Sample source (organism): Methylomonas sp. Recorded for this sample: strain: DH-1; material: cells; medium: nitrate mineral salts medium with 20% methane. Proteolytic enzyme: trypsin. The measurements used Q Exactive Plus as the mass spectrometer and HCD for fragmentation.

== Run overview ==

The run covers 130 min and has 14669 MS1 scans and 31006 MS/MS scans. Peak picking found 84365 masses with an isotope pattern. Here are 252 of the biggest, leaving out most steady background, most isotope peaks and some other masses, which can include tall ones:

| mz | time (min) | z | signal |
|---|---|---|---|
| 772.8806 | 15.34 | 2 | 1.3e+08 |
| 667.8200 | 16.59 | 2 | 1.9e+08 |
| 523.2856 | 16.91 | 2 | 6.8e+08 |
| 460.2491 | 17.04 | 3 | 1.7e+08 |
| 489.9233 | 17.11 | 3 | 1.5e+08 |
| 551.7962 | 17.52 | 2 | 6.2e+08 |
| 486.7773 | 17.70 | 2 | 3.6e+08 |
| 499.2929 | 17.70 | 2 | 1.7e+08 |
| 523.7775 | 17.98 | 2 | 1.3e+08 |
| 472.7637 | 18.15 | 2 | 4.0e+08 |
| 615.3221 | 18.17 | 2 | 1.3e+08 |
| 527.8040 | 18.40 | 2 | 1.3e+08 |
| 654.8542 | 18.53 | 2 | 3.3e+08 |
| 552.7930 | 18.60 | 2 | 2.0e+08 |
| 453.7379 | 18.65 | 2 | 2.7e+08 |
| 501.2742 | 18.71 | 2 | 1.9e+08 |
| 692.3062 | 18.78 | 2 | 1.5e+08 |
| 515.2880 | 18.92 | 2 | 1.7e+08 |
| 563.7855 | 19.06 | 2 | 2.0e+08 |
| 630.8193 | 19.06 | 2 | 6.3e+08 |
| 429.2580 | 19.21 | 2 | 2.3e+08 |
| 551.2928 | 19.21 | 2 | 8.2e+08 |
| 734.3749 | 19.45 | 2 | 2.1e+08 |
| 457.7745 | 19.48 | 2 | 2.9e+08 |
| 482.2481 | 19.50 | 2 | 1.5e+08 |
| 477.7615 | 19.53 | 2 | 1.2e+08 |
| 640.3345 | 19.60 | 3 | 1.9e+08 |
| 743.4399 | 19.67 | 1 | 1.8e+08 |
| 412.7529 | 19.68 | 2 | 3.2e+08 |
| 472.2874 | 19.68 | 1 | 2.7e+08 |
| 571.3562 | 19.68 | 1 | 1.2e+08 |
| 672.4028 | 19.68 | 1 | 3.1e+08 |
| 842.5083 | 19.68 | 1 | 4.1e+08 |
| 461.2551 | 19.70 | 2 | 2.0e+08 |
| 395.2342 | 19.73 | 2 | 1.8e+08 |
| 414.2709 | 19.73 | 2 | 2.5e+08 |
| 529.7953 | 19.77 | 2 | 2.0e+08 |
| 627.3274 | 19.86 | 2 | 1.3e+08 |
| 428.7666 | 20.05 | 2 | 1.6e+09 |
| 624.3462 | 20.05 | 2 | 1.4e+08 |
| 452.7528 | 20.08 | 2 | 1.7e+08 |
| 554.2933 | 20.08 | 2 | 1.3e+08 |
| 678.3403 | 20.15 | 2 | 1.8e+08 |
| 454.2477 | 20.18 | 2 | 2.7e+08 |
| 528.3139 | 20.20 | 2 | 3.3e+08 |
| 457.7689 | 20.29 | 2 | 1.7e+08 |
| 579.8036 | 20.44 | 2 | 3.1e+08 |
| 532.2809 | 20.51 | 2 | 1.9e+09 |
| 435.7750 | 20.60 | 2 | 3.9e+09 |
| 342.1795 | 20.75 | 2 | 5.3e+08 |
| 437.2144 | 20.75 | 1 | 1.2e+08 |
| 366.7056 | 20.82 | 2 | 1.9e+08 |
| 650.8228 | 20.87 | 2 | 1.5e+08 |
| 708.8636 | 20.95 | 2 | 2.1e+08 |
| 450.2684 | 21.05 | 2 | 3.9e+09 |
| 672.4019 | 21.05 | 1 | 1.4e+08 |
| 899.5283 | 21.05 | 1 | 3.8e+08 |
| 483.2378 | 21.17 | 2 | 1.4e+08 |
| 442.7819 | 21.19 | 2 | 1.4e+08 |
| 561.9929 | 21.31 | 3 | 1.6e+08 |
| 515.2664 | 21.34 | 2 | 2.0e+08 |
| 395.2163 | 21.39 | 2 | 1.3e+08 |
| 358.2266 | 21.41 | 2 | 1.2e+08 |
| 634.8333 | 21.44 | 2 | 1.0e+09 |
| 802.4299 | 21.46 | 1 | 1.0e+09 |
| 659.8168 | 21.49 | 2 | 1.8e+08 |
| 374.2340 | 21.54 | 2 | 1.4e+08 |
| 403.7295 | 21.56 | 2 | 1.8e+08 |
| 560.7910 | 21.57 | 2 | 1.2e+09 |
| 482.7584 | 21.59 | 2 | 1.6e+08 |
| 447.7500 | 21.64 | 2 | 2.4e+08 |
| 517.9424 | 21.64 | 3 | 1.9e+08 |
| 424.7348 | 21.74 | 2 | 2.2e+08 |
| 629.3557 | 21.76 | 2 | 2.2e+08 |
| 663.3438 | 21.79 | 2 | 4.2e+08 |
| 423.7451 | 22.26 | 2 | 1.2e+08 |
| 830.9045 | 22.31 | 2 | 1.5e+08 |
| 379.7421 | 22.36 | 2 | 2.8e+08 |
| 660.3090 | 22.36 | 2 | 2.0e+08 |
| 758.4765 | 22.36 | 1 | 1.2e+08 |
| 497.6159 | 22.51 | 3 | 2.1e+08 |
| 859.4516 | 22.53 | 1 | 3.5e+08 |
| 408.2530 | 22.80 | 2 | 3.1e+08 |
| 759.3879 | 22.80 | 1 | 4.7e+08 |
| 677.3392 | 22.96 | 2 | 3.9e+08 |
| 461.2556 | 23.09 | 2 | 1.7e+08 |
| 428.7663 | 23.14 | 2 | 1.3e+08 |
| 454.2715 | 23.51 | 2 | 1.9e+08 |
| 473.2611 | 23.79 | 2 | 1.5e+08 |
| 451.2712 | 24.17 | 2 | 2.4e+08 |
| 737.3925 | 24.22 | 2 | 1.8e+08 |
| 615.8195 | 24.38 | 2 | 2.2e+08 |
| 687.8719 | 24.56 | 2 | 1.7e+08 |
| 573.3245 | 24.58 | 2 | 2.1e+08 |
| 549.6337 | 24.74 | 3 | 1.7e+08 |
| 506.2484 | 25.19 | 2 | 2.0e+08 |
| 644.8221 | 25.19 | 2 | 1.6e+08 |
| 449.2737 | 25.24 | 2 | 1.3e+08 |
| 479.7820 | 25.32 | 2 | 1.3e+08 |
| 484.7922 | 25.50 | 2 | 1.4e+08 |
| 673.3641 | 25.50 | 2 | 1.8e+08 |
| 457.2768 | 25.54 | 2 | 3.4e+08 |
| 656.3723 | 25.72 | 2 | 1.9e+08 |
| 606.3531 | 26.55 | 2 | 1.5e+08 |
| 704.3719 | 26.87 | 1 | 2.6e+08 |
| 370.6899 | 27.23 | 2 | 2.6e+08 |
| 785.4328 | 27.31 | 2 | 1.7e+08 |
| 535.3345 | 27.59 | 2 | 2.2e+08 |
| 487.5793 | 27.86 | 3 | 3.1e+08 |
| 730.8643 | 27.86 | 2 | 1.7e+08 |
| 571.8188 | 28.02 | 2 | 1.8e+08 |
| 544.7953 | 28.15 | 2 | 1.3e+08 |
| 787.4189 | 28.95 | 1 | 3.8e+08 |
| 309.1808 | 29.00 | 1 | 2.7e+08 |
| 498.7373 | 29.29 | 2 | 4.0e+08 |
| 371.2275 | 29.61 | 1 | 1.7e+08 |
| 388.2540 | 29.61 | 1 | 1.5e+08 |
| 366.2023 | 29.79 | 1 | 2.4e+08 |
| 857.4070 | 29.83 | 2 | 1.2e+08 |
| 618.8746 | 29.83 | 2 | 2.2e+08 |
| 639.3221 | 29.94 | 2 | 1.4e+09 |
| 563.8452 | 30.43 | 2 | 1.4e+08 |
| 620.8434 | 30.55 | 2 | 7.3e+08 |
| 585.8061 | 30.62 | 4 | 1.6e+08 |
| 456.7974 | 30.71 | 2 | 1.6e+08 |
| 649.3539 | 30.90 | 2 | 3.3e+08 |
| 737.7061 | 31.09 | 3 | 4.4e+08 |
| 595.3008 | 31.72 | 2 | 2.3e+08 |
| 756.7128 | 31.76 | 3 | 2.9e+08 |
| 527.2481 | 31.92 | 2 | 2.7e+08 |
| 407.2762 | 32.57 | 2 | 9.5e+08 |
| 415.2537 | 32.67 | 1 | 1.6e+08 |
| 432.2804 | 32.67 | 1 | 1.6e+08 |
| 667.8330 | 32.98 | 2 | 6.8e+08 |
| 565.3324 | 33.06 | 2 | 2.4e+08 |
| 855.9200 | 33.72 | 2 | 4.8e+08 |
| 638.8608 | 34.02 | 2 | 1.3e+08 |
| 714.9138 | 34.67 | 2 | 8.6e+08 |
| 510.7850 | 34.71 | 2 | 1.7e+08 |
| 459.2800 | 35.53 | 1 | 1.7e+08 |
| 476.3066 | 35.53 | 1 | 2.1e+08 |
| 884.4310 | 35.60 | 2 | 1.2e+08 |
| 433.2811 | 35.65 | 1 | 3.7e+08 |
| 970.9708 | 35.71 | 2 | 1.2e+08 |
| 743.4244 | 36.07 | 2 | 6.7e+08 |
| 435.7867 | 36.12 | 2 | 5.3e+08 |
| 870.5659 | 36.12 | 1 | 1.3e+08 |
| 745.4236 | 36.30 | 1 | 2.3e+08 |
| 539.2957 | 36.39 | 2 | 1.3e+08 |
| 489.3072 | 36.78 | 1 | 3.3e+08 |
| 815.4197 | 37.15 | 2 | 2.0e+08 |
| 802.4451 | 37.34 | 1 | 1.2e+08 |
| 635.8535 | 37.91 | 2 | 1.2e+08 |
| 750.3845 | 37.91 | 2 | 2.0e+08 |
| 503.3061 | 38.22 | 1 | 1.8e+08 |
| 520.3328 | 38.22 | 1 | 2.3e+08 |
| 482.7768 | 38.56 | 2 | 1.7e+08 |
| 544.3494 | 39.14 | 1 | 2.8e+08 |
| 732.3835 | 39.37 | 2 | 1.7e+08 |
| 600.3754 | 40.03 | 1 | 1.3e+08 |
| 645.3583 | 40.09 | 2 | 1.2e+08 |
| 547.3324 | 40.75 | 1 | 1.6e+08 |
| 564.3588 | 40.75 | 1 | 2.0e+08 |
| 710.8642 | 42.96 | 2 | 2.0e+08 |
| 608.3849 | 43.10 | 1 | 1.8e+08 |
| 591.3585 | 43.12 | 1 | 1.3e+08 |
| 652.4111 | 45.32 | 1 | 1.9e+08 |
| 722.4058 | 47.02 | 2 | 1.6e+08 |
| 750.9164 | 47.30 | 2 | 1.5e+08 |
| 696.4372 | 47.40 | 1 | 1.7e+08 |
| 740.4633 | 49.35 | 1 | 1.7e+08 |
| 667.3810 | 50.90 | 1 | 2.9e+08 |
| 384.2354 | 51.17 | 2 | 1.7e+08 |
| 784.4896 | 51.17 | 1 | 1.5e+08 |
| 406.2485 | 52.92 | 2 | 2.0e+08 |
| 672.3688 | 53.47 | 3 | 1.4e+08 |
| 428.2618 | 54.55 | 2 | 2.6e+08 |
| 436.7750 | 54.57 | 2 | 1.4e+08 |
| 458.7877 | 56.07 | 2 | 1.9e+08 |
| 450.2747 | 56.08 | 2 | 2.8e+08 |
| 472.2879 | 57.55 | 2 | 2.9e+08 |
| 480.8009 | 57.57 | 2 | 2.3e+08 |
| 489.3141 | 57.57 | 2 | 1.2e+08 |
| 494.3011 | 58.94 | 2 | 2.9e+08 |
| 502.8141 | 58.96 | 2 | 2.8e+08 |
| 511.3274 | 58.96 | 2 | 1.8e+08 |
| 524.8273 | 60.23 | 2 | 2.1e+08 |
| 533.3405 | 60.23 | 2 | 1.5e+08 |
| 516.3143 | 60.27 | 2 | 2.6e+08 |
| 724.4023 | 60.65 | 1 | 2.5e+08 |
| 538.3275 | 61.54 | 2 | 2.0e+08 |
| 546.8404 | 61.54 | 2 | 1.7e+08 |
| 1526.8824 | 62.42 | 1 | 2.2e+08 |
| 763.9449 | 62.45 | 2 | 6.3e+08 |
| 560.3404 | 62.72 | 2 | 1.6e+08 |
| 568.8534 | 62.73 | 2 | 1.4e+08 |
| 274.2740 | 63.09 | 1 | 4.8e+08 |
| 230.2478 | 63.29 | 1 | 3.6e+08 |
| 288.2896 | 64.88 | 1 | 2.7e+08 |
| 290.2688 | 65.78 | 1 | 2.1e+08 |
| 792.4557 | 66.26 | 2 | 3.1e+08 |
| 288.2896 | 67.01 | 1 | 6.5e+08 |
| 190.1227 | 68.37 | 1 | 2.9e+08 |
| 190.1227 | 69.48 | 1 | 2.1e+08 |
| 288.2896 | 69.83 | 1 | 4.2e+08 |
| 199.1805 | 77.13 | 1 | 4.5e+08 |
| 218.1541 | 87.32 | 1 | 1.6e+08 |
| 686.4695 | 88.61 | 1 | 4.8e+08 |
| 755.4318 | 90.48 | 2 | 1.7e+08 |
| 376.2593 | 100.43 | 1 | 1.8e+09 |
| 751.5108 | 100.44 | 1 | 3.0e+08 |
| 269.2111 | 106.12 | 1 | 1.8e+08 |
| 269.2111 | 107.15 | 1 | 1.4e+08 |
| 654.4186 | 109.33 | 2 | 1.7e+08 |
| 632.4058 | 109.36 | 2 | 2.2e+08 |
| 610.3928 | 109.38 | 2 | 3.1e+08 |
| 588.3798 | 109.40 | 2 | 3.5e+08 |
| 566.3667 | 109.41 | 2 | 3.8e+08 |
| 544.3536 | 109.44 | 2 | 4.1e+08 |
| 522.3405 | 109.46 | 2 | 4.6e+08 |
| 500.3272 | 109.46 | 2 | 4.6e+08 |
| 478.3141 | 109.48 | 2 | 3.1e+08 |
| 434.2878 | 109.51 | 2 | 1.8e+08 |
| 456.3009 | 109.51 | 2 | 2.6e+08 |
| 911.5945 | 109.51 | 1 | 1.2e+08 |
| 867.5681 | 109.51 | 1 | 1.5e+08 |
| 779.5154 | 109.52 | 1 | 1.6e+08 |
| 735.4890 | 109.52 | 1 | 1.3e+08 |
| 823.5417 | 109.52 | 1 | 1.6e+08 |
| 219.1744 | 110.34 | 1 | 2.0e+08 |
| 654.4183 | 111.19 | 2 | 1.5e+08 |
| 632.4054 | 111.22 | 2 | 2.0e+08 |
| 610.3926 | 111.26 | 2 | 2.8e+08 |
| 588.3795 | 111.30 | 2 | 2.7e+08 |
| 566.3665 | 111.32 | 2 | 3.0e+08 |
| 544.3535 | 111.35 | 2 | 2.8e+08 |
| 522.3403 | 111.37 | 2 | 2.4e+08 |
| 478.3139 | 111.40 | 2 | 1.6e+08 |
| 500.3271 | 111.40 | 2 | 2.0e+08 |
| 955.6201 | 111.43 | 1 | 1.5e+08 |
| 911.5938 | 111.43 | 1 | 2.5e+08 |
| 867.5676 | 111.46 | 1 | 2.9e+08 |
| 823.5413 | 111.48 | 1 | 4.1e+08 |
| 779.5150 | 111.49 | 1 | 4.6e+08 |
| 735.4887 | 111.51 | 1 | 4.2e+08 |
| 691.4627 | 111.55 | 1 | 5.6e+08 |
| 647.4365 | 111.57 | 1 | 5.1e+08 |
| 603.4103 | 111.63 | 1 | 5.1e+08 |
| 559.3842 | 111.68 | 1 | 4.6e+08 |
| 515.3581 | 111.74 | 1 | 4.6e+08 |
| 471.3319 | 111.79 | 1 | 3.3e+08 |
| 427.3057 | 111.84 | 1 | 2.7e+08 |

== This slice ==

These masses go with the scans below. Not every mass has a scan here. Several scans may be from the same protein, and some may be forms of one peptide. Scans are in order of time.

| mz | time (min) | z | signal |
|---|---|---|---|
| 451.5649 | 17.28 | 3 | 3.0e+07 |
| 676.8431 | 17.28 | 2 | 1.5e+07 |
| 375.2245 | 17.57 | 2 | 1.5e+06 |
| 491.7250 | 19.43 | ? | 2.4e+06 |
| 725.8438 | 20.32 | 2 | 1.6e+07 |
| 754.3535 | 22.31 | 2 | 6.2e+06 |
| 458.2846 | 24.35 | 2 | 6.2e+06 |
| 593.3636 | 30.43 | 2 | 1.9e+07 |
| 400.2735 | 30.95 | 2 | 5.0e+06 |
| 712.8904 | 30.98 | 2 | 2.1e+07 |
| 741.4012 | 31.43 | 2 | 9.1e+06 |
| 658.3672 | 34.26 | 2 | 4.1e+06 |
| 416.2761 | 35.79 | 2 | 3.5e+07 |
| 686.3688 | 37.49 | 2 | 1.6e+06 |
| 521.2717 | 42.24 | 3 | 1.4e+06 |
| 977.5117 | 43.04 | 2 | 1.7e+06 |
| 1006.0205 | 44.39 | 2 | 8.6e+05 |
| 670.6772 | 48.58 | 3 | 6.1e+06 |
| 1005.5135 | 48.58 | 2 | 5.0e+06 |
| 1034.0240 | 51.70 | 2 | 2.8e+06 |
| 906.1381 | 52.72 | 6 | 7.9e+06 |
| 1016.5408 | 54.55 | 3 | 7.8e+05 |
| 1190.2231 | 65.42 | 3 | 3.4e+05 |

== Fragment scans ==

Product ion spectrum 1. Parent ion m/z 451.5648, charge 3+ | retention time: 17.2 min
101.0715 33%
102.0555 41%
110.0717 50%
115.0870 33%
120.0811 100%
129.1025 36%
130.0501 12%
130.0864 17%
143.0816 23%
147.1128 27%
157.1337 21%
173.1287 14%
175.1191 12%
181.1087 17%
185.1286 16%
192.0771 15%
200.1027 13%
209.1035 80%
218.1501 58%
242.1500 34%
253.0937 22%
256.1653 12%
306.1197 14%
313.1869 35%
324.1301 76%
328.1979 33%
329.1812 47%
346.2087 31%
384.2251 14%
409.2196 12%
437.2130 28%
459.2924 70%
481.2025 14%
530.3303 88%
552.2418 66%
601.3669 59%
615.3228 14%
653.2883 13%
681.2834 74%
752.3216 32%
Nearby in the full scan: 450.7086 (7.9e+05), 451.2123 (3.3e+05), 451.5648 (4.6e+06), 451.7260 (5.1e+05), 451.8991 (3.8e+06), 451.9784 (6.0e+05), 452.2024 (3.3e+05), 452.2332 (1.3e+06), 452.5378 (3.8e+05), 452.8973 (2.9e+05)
What it could be:
1. AHDIDEAAALQAK: secure
Source protein: ATP synthase epsilon chain (atpC, A0A177NK32, Methylomonas koyamae)
Peak labels: 147.1128 [y1] | 218.1501 [y2] | 346.2087 [y3] | 459.2924 [y4] | 530.3303 [y5] | 601.3669 [y6] | 209.1035 [b2] | 324.1301 [b3] | 437.2130 [b4] | 552.2418 [b5] | 681.2834 [b6] | 752.3216 [b7] | 129.1025 [y1-H2O] | 130.0864 [y1-NH3] | 328.1979 [y3-H2O] | 329.1812 [y3-NH3] | 306.1197 [b3-H2O] | 181.1087 [a2] | 409.2196 [a4] | 653.2883 [a6] | 115.0870 [int(AA-CO)] | 143.0816 [int(AA)] | 157.1337 [int(AL-CO)] | 185.1286 [int(AL)] | 200.1027 [int(QA)] | 242.1500 [int(LQ)] | 253.0937 [int(HD)] | 256.1653 [int(AAL)] | 313.1869 [int(ALQ)] | 384.2251 [int(AALQ)] | 481.2025 [int(HDID)] | 101.0715 [Q immonium] | 102.0555 [E immonium] | 110.0717 [H immonium]

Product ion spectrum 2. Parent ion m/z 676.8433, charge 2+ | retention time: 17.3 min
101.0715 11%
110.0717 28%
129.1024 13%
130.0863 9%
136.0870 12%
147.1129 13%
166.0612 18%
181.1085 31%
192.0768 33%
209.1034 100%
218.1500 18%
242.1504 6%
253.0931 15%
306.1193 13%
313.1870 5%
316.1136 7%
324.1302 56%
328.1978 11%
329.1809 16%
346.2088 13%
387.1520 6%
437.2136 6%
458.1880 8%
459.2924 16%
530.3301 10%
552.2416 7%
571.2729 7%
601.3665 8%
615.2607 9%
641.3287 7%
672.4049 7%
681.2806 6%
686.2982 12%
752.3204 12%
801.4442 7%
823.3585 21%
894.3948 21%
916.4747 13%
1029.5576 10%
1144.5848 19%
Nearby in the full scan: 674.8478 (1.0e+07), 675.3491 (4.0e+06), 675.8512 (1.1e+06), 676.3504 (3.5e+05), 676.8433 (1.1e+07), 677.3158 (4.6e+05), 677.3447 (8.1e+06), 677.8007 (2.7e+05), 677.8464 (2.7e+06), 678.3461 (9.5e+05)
The same neutral mass as scan 1, at another charge and at about the same time. Recurring here: that scan's b6, b7, y1, y2, y3, y4, y5 and y6.
What it could be:
1. AHDIDEAAALQAK: secure
Source protein: ATP synthase epsilon chain (atpC, A0A177NK32, Methylomonas koyamae)
Peak labels: 147.1129 [y1] | 218.1500 [y2] | 346.2088 [y3] | 459.2924 [y4] | 530.3301 [y5] | 601.3665 [y6] | 672.4049 [y7] | 801.4442 [y8] | 916.4747 [y9] | 1029.5576 [y10] | 1144.5848 [y11] | 641.3287 [y12(2+)] | 209.1034 [b2] | 324.1302 [b3] | 437.2136 [b4] | 552.2416 [b5] | 681.2806 [b6] | 752.3204 [b7] | 823.3585 [b8] | 894.3948 [b9] | 129.1024 [y1-H2O] | 130.0863 [y1-NH3] | 328.1978 [y3-H2O] | 329.1809 [y3-NH3] | 306.1193 [b3-H2O] | 181.1085 [a2] | 242.1504 [int(LQ)] | 253.0931 [int(HD)] | 313.1870 [int(ALQ)] | 316.1136 [int(DEA)] | 387.1520 [int(DEAA)] | 101.0715 [Q immonium] | 110.0717 [H immonium]

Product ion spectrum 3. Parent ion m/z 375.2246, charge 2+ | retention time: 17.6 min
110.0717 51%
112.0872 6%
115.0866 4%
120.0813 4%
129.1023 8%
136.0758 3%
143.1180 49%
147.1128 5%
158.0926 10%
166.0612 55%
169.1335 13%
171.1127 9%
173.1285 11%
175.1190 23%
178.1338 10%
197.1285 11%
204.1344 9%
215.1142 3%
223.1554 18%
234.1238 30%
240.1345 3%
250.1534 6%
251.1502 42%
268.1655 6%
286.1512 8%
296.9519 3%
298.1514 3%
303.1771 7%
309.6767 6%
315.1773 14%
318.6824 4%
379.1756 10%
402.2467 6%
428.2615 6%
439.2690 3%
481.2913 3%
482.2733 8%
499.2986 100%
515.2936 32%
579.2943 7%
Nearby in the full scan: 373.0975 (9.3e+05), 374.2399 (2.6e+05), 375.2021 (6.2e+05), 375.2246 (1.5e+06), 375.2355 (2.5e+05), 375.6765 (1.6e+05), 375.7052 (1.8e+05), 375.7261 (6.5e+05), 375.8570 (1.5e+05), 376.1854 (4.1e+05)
What it could be:
1. HLPAGVR: outside chance
Source protein: RND transporter (A1355_02560, A0A177NTK4, Methylomonas koyamae), if the peptide is right
Peak labels: 175.1190 [y1] | 402.2467 [y4] | 499.2986 [y5] | 250.1534 [y5(2+)] | 251.1502 [b2] | 158.0926 [y1-NH3] | 482.2733 [y5-NH3] | 223.1554 [a2] | 110.0717 [H immonium] | 112.0872 [R-NH3 immonium]

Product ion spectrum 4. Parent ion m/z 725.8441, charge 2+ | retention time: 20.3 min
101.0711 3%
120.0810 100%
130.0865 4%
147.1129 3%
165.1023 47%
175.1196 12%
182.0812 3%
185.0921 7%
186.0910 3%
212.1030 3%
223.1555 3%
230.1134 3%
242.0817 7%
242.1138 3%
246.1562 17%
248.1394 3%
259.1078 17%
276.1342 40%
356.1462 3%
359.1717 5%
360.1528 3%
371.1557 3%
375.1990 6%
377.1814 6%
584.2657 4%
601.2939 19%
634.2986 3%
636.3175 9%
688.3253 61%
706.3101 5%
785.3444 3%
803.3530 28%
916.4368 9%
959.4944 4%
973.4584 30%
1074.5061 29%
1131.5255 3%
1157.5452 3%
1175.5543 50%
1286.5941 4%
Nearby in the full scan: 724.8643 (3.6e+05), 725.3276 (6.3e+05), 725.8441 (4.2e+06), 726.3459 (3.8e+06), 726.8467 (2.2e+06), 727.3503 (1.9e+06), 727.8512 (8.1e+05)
What it could be:
1. FQTTGLDSPEEAR: secure
Source protein: Protein translocase subunit SecD (secD, A0A177N766, Methylomonas koyamae)
Peak labels: 175.1196 [y1] | 246.1562 [y2] | 375.1990 [y3] | 601.2939 [y5] | 688.3253 [y6] | 803.3530 [y7] | 916.4368 [y8] | 973.4584 [y9] | 1074.5061 [y10] | 1175.5543 [y11] | 276.1342 [b2] | 377.1814 [b3] | 584.2657 [y5-NH3] | 785.3444 [y7-H2O] | 1157.5452 [y11-H2O] | 1286.5941 [y12-NH3] | 259.1078 [b2-NH3] | 359.1717 [b3-H2O] | 360.1528 [b3-NH3] | 248.1394 [a2] | 185.0921 [int(SP)] | 212.1030 [int(QT-H2O)] | 230.1134 [int(QT)] | 356.1462 [int(PEE)] | 101.0711 [Q immonium] | 120.0810 [F immonium]

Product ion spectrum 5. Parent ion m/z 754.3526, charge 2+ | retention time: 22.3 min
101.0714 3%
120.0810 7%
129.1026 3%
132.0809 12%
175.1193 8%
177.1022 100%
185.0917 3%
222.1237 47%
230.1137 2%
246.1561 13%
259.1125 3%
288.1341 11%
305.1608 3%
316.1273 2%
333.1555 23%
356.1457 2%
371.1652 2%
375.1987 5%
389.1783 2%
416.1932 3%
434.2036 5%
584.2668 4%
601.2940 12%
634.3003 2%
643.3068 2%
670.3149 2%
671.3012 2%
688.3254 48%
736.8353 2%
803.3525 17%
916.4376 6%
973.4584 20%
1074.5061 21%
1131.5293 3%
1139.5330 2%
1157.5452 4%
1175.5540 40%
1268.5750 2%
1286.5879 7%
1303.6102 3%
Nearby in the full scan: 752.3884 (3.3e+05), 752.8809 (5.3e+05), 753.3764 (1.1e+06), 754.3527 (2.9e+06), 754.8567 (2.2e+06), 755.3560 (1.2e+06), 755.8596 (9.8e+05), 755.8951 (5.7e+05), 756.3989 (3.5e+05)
Against scan 4, the neutral mass is about 57.02 Da heavier. Recurring here: that scan's y3, y5, y6, y7, y8, y9, y10 and y11. Shifted by that mass: scan 4's b2 to 333.1555, b3 to 434.2036.
What it could be:
1. [Carbamidomethyl]-FQTTGLDSPEEAR: favoured
Source protein: Protein translocase subunit SecD (secD, A0A177N766, Methylomonas koyamae), if the peptide is right
Peak labels: 175.1193 [y1] | 246.1561 [y2] | 375.1987 [y3] | 601.2940 [y5] | 688.3254 [y6] | 803.3525 [y7] | 916.4376 [y8] | 973.4584 [y9] | 1074.5061 [y10] | 1175.5540 [y11] | 1303.6102 [y12] | 333.1555 [b2] | 434.2036 [b3] | 584.2668 [y5-NH3] | 670.3149 [y6-H2O] | 671.3012 [y6-NH3] | 1157.5452 [y11-H2O] | 1286.5879 [y12-NH3] | 643.3068 [y12-H2O(2+)] | 316.1273 [b2-NH3] | 416.1932 [b3-H2O] | 177.1022 [a1] | 305.1608 [a2] | 185.0917 [int(SP)] | 230.1137 [int(QT)] | 356.1457 [int(PEE)] | 101.0714 [Q immonium] | 120.0810 [F immonium]

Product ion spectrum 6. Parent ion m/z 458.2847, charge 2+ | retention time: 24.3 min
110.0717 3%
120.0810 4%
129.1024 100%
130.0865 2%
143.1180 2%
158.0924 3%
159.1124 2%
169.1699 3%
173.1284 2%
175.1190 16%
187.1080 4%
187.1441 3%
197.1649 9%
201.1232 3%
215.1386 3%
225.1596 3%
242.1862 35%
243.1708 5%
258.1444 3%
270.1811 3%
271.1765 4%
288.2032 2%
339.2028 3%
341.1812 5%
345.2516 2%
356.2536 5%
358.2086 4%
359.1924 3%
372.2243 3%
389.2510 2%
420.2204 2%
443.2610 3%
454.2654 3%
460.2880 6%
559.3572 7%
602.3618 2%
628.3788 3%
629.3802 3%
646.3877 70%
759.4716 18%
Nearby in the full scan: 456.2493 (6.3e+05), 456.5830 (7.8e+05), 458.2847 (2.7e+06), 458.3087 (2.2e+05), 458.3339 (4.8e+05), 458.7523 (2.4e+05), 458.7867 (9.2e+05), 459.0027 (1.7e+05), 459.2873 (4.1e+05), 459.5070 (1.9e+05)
What it could be:
1. [Carbamidomethyl]-VISVATIR: probable
Source protein: Protein translocase subunit SecD (secD, A0A177N766, Methylomonas koyamae)
Peak labels: 175.1190 [y1] | 288.2032 [y2] | 389.2510 [y3] | 460.2880 [y4] | 559.3572 [y5] | 646.3877 [y6] | 759.4716 [y7] | 270.1811 [b2] | 158.0924 [y1-NH3] | 271.1765 [y2-NH3] | 372.2243 [y3-NH3] | 443.2610 [y4-NH3] | 339.2028 [b3-H2O] | 129.1024 [a1] | 242.1862 [a2] | 159.1124 [int(SV-CO)] | 173.1284 [int(IS-CO)] | 187.1080 [int(SV)] | 187.1441 [int(TI-CO)] | 201.1232 [int(IS)] | 215.1386 [int(TI)] | 258.1444 [int(SVA)] | 359.1924 [int(SVAT)]

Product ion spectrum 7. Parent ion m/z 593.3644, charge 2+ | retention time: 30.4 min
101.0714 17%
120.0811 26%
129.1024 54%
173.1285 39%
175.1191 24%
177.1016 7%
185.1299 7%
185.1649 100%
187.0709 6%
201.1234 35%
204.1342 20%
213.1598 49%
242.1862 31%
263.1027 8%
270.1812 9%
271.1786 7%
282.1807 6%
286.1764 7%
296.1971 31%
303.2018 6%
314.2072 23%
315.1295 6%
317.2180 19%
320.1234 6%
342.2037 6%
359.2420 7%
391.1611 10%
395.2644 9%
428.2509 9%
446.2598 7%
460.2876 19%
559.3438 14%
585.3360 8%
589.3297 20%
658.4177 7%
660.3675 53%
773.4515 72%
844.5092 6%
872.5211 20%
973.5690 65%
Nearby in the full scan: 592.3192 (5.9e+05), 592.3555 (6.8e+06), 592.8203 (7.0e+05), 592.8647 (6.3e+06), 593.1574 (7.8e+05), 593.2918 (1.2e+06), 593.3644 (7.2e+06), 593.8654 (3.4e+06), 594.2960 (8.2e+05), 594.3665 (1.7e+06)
What it could be:
1. LVTVLAETAIR: secure
Source protein: ATP synthase epsilon chain (atpC, A0A177NK32, Methylomonas koyamae)
Peak labels: 175.1191 [y1] | 359.2420 [y3] | 460.2876 [y4] | 589.3297 [y5] | 660.3675 [y6] | 773.4515 [y7] | 872.5211 [y8] | 973.5690 [y9] | 213.1598 [b2] | 314.2072 [b3] | 271.1786 [y2-NH3] | 428.2509 [y8-NH3(2+)] | 296.1971 [b3-H2O] | 395.2644 [b4-H2O] | 185.1649 [a2] | 173.1285 [int(VT-CO)] | 185.1299 [int(LA)] | 201.1234 [int(VT)] | 286.1764 [int(TAI)]

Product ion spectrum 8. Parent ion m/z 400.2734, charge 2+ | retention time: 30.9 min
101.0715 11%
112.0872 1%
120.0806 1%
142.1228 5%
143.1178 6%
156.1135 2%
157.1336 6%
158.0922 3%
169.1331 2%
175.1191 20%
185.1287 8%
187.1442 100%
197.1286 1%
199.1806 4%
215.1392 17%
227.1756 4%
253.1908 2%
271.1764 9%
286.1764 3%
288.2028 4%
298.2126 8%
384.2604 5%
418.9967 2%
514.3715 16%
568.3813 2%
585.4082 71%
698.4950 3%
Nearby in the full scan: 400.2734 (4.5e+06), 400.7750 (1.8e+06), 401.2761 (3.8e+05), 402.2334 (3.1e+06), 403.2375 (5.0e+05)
What it could be:
1. TLALLLR: secure
Source protein: Protein translocase subunit SecD (secD, A0A177N766, Methylomonas koyamae)
Peak labels: 175.1191 [y1] | 288.2028 [y2] | 514.3715 [y4] | 585.4082 [y5] | 698.4950 [y6] | 215.1392 [b2] | 286.1764 [b3] | 158.0922 [y1-NH3] | 271.1764 [y2-NH3] | 384.2604 [y3-NH3] | 568.3813 [y5-NH3] | 197.1286 [b2-H2O] | 187.1442 [a2] | 157.1336 [int(LA-CO)] | 185.1287 [int(LA)] | 199.1806 [int(LL-CO)] | 227.1756 [int(LL)] | 298.2126 [int(LAL)] | 112.0872 [R-NH3 immonium]

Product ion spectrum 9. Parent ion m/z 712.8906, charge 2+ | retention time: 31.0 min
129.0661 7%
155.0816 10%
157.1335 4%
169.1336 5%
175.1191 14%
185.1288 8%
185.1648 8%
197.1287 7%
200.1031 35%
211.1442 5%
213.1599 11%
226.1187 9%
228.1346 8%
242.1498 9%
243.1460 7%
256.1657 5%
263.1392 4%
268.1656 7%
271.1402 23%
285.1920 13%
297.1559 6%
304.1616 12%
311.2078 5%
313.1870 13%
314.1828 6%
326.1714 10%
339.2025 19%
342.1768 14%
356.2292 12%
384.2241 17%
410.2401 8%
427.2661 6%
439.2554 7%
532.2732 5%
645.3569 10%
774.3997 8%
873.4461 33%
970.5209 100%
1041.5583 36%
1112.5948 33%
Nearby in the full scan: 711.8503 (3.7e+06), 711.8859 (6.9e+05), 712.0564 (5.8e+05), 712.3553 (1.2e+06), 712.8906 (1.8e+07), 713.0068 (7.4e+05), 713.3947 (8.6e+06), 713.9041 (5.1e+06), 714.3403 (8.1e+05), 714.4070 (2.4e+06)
What it could be:
1. AGALAAPVEIVEER: secure
Source protein: Protein translocase subunit SecD (secD, A0A177N766, Methylomonas koyamae)
Peak labels: 175.1191 [y1] | 304.1616 [y2] | 532.2732 [y4] | 645.3569 [y5] | 774.3997 [y6] | 970.5209 [y8] | 1041.5583 [y9] | 1112.5948 [y10] | 129.0661 [b2] | 200.1031 [b3] | 313.1870 [b4] | 384.2241 [b5] | 285.1920 [a4] | 356.2292 [a5] | 157.1335 [int(AL-CO)] | 169.1336 [int(PV-CO)] | 185.1288 [int(AL)] | 185.1648 [int(IV-CO)] | 197.1287 [int(PV)] | 213.1599 [int(IV)] | 242.1498 [int(GAL)] | 256.1657 [int(ALA)] | 268.1656 [int(APV)] | 326.1714 [int(PVE)] | 339.2025 [int(AAPV)] | 439.2554 [int(PVEI)]

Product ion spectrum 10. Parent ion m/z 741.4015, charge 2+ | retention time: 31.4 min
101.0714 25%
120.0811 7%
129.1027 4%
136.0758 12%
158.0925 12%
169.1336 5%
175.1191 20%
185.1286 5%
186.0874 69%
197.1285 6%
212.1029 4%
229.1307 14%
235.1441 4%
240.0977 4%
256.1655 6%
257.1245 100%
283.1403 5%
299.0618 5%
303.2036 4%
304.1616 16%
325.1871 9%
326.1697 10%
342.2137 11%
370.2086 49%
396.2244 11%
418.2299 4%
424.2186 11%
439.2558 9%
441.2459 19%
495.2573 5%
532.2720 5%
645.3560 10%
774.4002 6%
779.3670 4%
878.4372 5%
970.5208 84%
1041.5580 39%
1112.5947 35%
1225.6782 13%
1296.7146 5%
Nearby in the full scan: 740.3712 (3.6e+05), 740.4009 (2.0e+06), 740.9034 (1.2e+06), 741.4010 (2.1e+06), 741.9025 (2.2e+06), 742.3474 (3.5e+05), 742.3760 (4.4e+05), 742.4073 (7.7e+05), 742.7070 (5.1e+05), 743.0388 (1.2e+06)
Compared with scan 9, the neutral mass is about 57.02 Da heavier. Shared peaks include scan 9's y1, y2, y4, y5, y6, y8, y9 and y10. Shifted by that mass: scan 9's b2 to 186.0874, b3 to 257.1245, b4 to 370.2086, b5 to 441.2459.
What it could be:
1. [Carbamidomethyl]-AGALAAPVEIVEER: favoured
Source protein: Protein translocase subunit SecD (secD, A0A177N766, Methylomonas koyamae), if the peptide is right
Peak labels: 175.1191 [y1] | 304.1616 [y2] | 532.2720 [y4] | 645.3560 [y5] | 774.4002 [y6] | 970.5208 [y8] | 1041.5580 [y9] | 1112.5947 [y10] | 1225.6782 [y11] | 1296.7146 [y12] | 186.0874 [b2] | 257.1245 [b3] | 370.2086 [b4] | 441.2459 [b5] | 101.0714 [a1] | 158.0925 [a2] | 229.1307 [a3] | 342.2137 [a4] | 169.1336 [int(PV-CO)] | 185.1286 [int(AL)] | 197.1285 [int(PV)] | 256.1655 [int(ALA)] | 326.1697 [int(PVE)] | 439.2558 [int(PVEI)]

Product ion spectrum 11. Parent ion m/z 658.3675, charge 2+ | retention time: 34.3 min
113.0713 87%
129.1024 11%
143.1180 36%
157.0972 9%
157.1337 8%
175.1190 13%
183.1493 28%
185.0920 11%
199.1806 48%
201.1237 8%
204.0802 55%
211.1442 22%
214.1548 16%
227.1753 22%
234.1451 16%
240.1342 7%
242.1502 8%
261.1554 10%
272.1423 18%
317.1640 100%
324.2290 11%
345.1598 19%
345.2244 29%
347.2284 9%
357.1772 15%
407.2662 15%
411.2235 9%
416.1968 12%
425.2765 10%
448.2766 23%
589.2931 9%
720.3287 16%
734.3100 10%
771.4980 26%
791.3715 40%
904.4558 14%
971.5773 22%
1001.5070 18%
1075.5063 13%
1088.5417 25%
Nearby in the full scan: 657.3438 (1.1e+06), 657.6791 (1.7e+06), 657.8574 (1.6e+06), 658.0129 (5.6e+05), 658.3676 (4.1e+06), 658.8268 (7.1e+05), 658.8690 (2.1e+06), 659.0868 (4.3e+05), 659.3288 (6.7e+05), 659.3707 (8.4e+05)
What it could be:
1. LISPIAMEDGLR picked at isotope +1: probable
Source protein: Elongation factor Tu (tuf, A0ABY2CQM1, Methylomonas methanica)
Peak labels: 175.1190 [y1] | 345.2244 [y3] | 589.2931 [y5] | 720.3287 [y6] | 791.3715 [y7] | 904.4558 [y8] | 1001.5070 [y9] | 1088.5417 [y10] | 227.1753 [b2] | 199.1806 [a2]

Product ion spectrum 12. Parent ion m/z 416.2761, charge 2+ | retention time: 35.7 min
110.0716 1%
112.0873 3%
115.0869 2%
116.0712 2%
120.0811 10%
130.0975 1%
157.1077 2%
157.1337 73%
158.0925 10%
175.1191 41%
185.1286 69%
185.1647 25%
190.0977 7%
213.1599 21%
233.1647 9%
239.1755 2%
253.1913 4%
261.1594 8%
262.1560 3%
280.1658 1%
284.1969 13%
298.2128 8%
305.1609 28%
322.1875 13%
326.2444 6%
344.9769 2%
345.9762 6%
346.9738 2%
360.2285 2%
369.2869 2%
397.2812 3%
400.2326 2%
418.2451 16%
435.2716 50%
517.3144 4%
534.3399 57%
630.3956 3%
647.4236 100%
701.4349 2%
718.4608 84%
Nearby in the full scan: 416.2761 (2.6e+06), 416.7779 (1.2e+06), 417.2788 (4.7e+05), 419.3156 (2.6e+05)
What it could be: no reliable match

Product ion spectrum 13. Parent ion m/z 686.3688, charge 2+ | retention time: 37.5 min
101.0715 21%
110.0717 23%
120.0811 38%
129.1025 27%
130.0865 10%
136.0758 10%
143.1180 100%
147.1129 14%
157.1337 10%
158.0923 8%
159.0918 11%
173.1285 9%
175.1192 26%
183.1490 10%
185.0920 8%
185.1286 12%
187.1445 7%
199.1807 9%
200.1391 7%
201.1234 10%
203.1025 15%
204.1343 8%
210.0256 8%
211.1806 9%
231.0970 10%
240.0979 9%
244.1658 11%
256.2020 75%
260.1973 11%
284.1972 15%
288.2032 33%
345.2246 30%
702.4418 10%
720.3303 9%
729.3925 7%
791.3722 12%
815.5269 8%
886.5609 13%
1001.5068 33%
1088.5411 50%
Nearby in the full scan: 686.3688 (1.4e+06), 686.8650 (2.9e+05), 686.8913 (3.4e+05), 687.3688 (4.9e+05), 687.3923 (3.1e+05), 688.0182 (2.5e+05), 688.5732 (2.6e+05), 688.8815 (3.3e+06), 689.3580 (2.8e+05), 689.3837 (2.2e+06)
What it could be:
1. [Carbamidomethyl]-LISPIAMEDGLR: favoured
Source protein: Elongation factor Tu (tuf, A0ABY2CQM1, Methylomonas methanica), if the peptide is right
Peak labels: 175.1192 [y1] | 288.2032 [y2] | 345.2246 [y3] | 720.3303 [y6] | 791.3722 [y7] | 1001.5068 [y9] | 1088.5411 [y10] | 284.1972 [b2] | 158.0923 [y1-NH3] | 143.1180 [a1] | 256.2020 [a2] | 157.1337 [int(IA-CO)] | 173.1285 [int(IS-CO)] | 185.0920 [int(SP)] | 185.1286 [int(IA)] | 201.1234 [int(IS)]

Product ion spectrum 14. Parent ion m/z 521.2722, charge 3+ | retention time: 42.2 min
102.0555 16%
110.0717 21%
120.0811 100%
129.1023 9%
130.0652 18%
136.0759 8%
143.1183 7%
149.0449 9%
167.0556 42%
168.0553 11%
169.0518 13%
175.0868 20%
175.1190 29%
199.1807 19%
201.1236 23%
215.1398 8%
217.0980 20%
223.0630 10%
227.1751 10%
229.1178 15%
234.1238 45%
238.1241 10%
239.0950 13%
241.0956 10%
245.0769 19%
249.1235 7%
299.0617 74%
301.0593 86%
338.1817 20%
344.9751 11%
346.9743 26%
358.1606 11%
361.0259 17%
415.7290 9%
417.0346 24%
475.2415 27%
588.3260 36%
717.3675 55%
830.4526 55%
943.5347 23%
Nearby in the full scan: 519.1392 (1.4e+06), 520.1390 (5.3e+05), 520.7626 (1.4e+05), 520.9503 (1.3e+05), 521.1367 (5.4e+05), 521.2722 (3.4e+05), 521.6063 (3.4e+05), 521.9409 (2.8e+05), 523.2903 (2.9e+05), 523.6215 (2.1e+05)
What it could be:
1. NFEDLLLELHYR: secure
Source protein: Penicillin-binding protein 1B (A1356_05260, A0A291IL74, Methylomonas koyamae)
Peak labels: 175.1190 [y1] | 338.1817 [y2] | 475.2415 [y3] | 238.1241 [y3(2+)] | 588.3260 [y4] | 717.3675 [y5] | 830.4526 [y6] | 415.7290 [y6(2+)] | 943.5347 [y7] | 234.1238 [a2] | 199.1807 [int(LL-CO)] | 201.1236 [int(DL-CO)] | 227.1751 [int(LL)] | 229.1178 [int(DL)] | 245.0769 [int(ED)] | 358.1606 [int(EDL)] | 102.0555 [E immonium] | 110.0717 [H immonium] | 120.0811 [F immonium] | 136.0759 [Y immonium]

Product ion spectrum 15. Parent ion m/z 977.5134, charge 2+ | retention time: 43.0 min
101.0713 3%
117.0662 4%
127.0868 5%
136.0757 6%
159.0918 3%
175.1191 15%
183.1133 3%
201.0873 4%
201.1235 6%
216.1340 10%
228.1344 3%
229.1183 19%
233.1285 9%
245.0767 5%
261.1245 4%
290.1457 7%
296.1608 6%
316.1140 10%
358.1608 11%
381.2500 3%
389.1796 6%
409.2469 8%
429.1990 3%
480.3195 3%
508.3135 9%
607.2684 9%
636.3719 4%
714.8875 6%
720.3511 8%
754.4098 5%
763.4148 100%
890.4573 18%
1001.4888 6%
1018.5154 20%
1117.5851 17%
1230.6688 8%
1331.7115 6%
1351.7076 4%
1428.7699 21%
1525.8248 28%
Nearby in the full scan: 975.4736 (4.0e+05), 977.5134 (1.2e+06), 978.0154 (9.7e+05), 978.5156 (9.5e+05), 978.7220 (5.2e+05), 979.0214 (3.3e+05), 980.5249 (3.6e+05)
What it could be:
1. LDEAPPTLVQGLLSTEDR: secure
Source protein: Penicillin-binding protein 1B (A1356_05260, A0A291IL74, Methylomonas koyamae)
Peak labels: 175.1191 [y1] | 290.1457 [y2] | 607.2684 [y5] | 720.3511 [y6] | 890.4573 [y8] | 1018.5154 [y9] | 1117.5851 [y10] | 1230.6688 [y11] | 1331.7115 [y12] | 1428.7699 [y13] | 714.8875 [y13(2+)] | 1525.8248 [y14] | 763.4148 [y14(2+)] | 229.1183 [b2] | 358.1608 [b3] | 429.1990 [b4] | 1001.4888 [y9-NH3] | 754.4098 [y14-H2O(2+)] | 201.1235 [a2] | 201.0873 [int(EA)] | 228.1344 [int(VQ)] | 245.0767 [int(DE)] | 296.1608 [int(PPT)] | 316.1140 [int(DEA)] | 409.2469 [int(PPTL)] | 508.3135 [int(PPTLV)] | 636.3719 [int(PPTLVQ)] | 101.0713 [Q immonium]

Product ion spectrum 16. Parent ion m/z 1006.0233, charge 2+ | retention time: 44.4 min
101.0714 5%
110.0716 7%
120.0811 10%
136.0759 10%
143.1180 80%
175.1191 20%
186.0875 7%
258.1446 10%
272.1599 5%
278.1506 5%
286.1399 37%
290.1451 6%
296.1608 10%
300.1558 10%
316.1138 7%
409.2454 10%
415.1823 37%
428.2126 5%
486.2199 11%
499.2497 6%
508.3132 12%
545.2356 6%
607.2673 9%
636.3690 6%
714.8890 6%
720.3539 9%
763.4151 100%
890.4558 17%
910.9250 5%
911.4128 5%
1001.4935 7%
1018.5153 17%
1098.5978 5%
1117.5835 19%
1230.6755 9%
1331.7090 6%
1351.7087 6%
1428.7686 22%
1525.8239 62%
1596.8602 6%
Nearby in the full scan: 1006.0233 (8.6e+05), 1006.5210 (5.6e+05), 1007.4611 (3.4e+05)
Compared with scan 15, the neutral mass is about 57.02 Da heavier. Recurring here: that scan's y9, y10, y11, y12, y13, y13(2+), y14 and y14(2+). Moved by the same mass: scan 15's b2 to 286.1399, b3 to 415.1823, b4 to 486.2199.
What it could be:
1. [Carbamidomethyl]-LDEAPPTLVQGLLSTEDR: favoured
2. LD[Carbamidomethyl]EAPPTLVQGLLSTEDR: outside chance
Positional isomers that this scan does not fully resolve.
Source protein: Penicillin-binding protein 1B (A1356_05260, A0A291IL74, Methylomonas koyamae), if the peptide is right
Peak labels (top candidate): 175.1191 [y1] | 290.1451 [y2] | 607.2673 [y5] | 720.3539 [y6] | 890.4558 [y8] | 1018.5153 [y9] | 1117.5835 [y10] | 1230.6755 [y11] | 1331.7090 [y12] | 1428.7686 [y13] | 714.8890 [y13(2+)] | 1525.8239 [y14] | 763.4151 [y14(2+)] | 1596.8602 [y15] | 286.1399 [b2] | 415.1823 [b3] | 486.2199 [b4] | 1001.4935 [y9-NH3] | 143.1180 [a1] | 258.1446 [a2] | 186.0875 [int(QG)] | 278.1506 [int(PPT-H2O)] | 296.1608 [int(PPT)] | 316.1138 [int(DEA)] | 409.2454 [int(PPTL)] | 508.3132 [int(PPTLV)] | 636.3690 [int(PPTLVQ)] | 101.0714 [Q immonium]

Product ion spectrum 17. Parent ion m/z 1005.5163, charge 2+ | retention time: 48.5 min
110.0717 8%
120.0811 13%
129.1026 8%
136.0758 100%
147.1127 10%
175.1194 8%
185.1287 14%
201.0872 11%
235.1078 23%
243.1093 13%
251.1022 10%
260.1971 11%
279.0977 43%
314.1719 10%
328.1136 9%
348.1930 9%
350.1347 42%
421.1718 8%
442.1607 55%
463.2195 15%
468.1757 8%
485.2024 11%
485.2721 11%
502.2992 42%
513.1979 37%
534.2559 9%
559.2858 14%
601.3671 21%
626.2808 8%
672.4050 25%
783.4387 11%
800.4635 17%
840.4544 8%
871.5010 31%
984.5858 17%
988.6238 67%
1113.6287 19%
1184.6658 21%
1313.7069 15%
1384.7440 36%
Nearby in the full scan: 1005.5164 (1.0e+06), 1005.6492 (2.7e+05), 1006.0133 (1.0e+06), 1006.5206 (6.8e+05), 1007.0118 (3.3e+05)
What it could be:
1. YDYAIAEAELAQAVNQLK: secure
Source protein: ATP synthase epsilon chain (atpC, A0A177NK32, Methylomonas koyamae)
Peak labels: 147.1127 [y1] | 260.1971 [y2] | 502.2992 [y4] | 601.3671 [y5] | 672.4050 [y6] | 800.4635 [y7] | 871.5010 [y8] | 984.5858 [y9] | 1113.6287 [y10] | 1184.6658 [y11] | 1313.7069 [y12] | 1384.7440 [y13] | 279.0977 [b2] | 442.1607 [b3] | 513.1979 [b4] | 626.2808 [b5] | 129.1026 [y1-H2O] | 485.2721 [y4-NH3] | 783.4387 [y7-NH3] | 251.1022 [a2] | 485.2024 [a4] | 185.1287 [int(AI)] | 201.0872 [int(AE)] | 235.1078 [int(YA)] | 243.1093 [int(NQ)] | 314.1719 [int(IAE)] | 348.1930 [int(YAI)] | 350.1347 [int(DYA)] | 463.2195 [int(DYAI)] | 136.0758 [Y immonium]

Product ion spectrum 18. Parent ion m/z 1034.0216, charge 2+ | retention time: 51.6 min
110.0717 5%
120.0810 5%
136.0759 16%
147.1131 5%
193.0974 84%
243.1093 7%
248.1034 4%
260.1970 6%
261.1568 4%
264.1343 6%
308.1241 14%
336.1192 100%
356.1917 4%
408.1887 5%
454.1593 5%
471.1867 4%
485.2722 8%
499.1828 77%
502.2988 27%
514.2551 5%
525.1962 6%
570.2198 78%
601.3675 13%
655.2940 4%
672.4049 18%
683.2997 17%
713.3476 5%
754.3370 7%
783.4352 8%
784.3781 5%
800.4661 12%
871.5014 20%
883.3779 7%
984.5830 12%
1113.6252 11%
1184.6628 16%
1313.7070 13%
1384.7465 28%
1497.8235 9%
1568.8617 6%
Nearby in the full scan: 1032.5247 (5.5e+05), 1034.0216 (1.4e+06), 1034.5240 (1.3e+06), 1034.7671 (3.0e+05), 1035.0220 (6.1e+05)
Compared with scan 17, the neutral mass is about 57.01 Da heavier. Recurring here: scan 17's y6, y7, y8, y9, y10, y11, y12 and y13. Moved by the same mass: scan 17's b3 to 499.1828, b4 to 570.2198, b5 to 683.2997.
What it could be:
1. [Carbamidomethyl]-YDYAIAEAELAQAVNQLK: favoured
Source protein: ATP synthase epsilon chain (atpC, A0A177NK32, Methylomonas koyamae), if the peptide is right
Peak labels: 147.1131 [y1] | 260.1970 [y2] | 502.2988 [y4] | 601.3675 [y5] | 672.4049 [y6] | 800.4661 [y7] | 871.5014 [y8] | 984.5830 [y9] | 1113.6252 [y10] | 1184.6628 [y11] | 1313.7070 [y12] | 1384.7465 [y13] | 1497.8235 [y14] | 1568.8617 [y15] | 336.1192 [b2] | 499.1828 [b3] | 570.2198 [b4] | 683.2997 [b5] | 754.3370 [b6] | 883.3779 [b7] | 485.2722 [y4-NH3] | 783.4352 [y7-NH3] | 193.0974 [a1] | 308.1241 [a2] | 471.1867 [a3] | 243.1093 [int(NQ)] | 356.1917 [int(NQL)] | 136.0759 [Y immonium]

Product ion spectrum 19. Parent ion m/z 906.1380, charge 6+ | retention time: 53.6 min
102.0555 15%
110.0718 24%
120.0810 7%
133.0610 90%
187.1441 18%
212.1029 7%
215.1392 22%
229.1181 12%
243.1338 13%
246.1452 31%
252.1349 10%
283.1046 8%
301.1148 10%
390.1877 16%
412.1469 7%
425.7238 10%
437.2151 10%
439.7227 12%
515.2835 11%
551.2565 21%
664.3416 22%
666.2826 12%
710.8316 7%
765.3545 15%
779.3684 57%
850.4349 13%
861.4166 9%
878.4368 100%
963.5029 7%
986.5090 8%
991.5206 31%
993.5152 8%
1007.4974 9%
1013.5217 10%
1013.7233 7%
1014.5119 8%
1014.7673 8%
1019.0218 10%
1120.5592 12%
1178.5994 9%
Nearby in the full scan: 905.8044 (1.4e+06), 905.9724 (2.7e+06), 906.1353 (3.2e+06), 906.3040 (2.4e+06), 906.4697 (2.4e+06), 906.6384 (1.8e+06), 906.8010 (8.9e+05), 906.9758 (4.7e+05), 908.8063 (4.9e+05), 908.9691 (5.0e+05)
What it could be: no confident match

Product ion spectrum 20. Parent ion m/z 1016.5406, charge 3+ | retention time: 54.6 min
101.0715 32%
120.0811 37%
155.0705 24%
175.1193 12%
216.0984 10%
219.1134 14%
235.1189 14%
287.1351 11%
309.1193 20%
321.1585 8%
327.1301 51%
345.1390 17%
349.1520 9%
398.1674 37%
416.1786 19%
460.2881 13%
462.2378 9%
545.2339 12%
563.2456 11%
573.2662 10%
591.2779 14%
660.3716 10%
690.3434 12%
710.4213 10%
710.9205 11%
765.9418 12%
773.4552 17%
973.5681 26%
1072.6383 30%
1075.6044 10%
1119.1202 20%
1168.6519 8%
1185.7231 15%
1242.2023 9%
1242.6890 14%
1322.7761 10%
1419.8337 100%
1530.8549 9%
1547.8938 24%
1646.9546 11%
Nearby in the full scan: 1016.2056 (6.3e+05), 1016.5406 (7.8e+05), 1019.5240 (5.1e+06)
What it could be:
1. ESQAFFVSGGFLEVQPHLVTVLAETAIR picked at isotope +2: secure
Source protein: ATP synthase epsilon chain (atpC, A0A177NK32, Methylomonas koyamae)
Peak labels: 175.1193 [y1] | 460.2881 [y4] | 660.3716 [y6] | 773.4552 [y7] | 973.5681 [y9] | 1072.6383 [y10] | 1185.7231 [y11] | 1322.7761 [y12] | 1419.8337 [y13] | 710.4213 [y13(2+)] | 1547.8938 [y14] | 1646.9546 [y15] | 1075.6044 [y20(2+)] | 1119.1202 [y21(2+)] | 1168.6519 [y22(2+)] | 345.1390 [b3] | 416.1786 [b4] | 563.2456 [b5] | 1530.8549 [y14-NH3] | 765.9418 [y14-NH3(2+)] | 327.1301 [b3-H2O] | 398.1674 [b4-H2O] | 545.2339 [b5-H2O] | 216.0984 [int(SQ)] | 219.1134 [int(AF)] | 235.1189 [int(PH)] | 287.1351 [int(SQA)] | 349.1520 [int(SGGF)] | 101.0715 [Q immonium] | 120.0811 [F immonium] | 710.9205 [y13(2+) iso1]

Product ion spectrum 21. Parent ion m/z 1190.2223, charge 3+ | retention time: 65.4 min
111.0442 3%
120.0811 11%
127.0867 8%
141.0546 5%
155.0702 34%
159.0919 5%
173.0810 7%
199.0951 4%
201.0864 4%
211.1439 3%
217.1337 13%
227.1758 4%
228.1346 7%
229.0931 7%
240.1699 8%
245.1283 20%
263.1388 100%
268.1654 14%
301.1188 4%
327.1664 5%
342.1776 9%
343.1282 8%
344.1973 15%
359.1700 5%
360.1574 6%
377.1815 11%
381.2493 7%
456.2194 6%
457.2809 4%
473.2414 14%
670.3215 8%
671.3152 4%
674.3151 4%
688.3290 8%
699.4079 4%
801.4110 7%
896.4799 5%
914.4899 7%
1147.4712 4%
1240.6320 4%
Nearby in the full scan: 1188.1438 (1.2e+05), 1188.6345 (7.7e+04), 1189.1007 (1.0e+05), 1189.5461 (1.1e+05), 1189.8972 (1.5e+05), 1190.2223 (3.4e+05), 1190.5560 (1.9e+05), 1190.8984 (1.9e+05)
What it could be:
1. LLPFVEGSAPTQFAEC[Carbamidomethyl]GANAESGESWLNNLNPF picked at isotope +2: uncertain
2. LLPFVEGSAPTQFAEC[Carbamidomethyl]GANAESGESWLN[Deamidated]NLNPF picked at isotope +1: outside chance
A deamidated peptide is hard to tell from a heavier isotope of the unmodified one.
Source protein: Penicillin-binding protein 1B (A1356_05260, A0A291IL74, Methylomonas koyamae), if the peptide is right
Peak labels (top candidate): 263.1388 [y2] | 377.1815 [y3] | 227.1758 [b2] | 699.4079 [b6] | 914.4899 [b9] | 245.1283 [y2-H2O] | 359.1700 [y3-H2O] | 360.1574 [y3-NH3] | 473.2414 [y4-NH3] | 896.4799 [b9-H2O] | 201.0864 [int(AE)] | 211.1439 [int(LP)] | 228.1346 [int(LN)] | 229.0931 [int(NN)] | 327.1664 [int(PTQ)] | 342.1776 [int(LNN)] | 344.1973 [int(PFV)] | 456.2194 [int(NNLN)] | 457.2809 [int(LPFV)] | 674.3151 [int(PTQFAE)] | 120.0811 [F immonium] | 159.0919 [W immonium]

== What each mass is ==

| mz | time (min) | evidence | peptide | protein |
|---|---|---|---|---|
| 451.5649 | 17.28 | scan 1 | AHDIDEAAALQAK | atpC |
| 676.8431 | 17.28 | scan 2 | AHDIDEAAALQAK | atpC |
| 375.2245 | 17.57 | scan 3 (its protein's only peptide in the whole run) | HLPAGVR (only a guess) | RND transporter (A0A177NTK4), if the peptide is right (rests on one peptide) |
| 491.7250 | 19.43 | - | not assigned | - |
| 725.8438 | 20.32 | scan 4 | FQTTGLDSPEEAR | secD |
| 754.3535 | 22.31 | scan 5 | [Carbamidomethyl]-FQTTGLDSPEEAR (uncertain) | secD, if the peptide is right |
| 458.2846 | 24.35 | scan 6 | [Carbamidomethyl]-VISVATIR | secD |
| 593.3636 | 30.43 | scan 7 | LVTVLAETAIR | atpC |
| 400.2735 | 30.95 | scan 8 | TLALLLR | secD |
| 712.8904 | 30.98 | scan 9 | AGALAAPVEIVEER | secD |
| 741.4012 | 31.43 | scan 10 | [Carbamidomethyl]-AGALAAPVEIVEER (uncertain) | secD, if the peptide is right |
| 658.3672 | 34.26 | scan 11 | LISPIAMEDGLR picked at isotope +1 | tuf |
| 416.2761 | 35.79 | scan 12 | not assigned | - |
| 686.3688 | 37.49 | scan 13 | [Carbamidomethyl]-LISPIAMEDGLR (uncertain) | tuf, if the peptide is right |
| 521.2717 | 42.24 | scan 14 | NFEDLLLELHYR | Penicillin-binding protein 1B (A0A291IL74) |
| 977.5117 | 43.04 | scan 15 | LDEAPPTLVQGLLSTEDR | Penicillin-binding protein 1B (A0A291IL74) |
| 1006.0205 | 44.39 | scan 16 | [Carbamidomethyl]-LDEAPPTLVQGLLSTEDR (uncertain) | Penicillin-binding protein 1B (A0A291IL74), if the peptide is right |
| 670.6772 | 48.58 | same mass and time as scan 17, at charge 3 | YDYAIAEAELAQAVNQLK | atpC |
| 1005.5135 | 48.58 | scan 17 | YDYAIAEAELAQAVNQLK | atpC |
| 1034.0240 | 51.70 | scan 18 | [Carbamidomethyl]-YDYAIAEAELAQAVNQLK (uncertain) | atpC, if the peptide is right |
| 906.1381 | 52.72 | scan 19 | not assigned | - |
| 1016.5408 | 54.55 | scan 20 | ESQAFFVSGGFLEVQPHLVTVLAETAIR picked at isotope +2 | atpC |
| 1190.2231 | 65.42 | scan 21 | LLPFVEGSAPTQFAEC[Carbamidomethyl]GANAESGESWLNNLNPF picked at isotope +2 (only a guess) | Penicillin-binding protein 1B (A0A291IL74), if the peptide is right |

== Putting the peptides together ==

- Scans 1, 2, 7, 17 and 20: 4 peptides of ATP synthase epsilon chain (atpC, A0A177NK32, Methylomonas koyamae). These scans cover residues 59-99 and 113-130 of its 140 residues. Scan 18 may belong here too.
- Scans 4, 6, 8 and 9: 4 peptides of Protein translocase subunit SecD (secD, A0A177N766, Methylomonas koyamae). These scans cover residues 392-399 and 406-439 of its 615 residues. Scans 5 and 10 may belong here too.
- Scans 14 and 15: 2 peptides of Penicillin-binding protein 1B (A1356_05260, A0A291IL74, Methylomonas koyamae). These scans cover residues 82-93 and 177-194 of its 775 residues. Scans 16 and 21 may belong here too.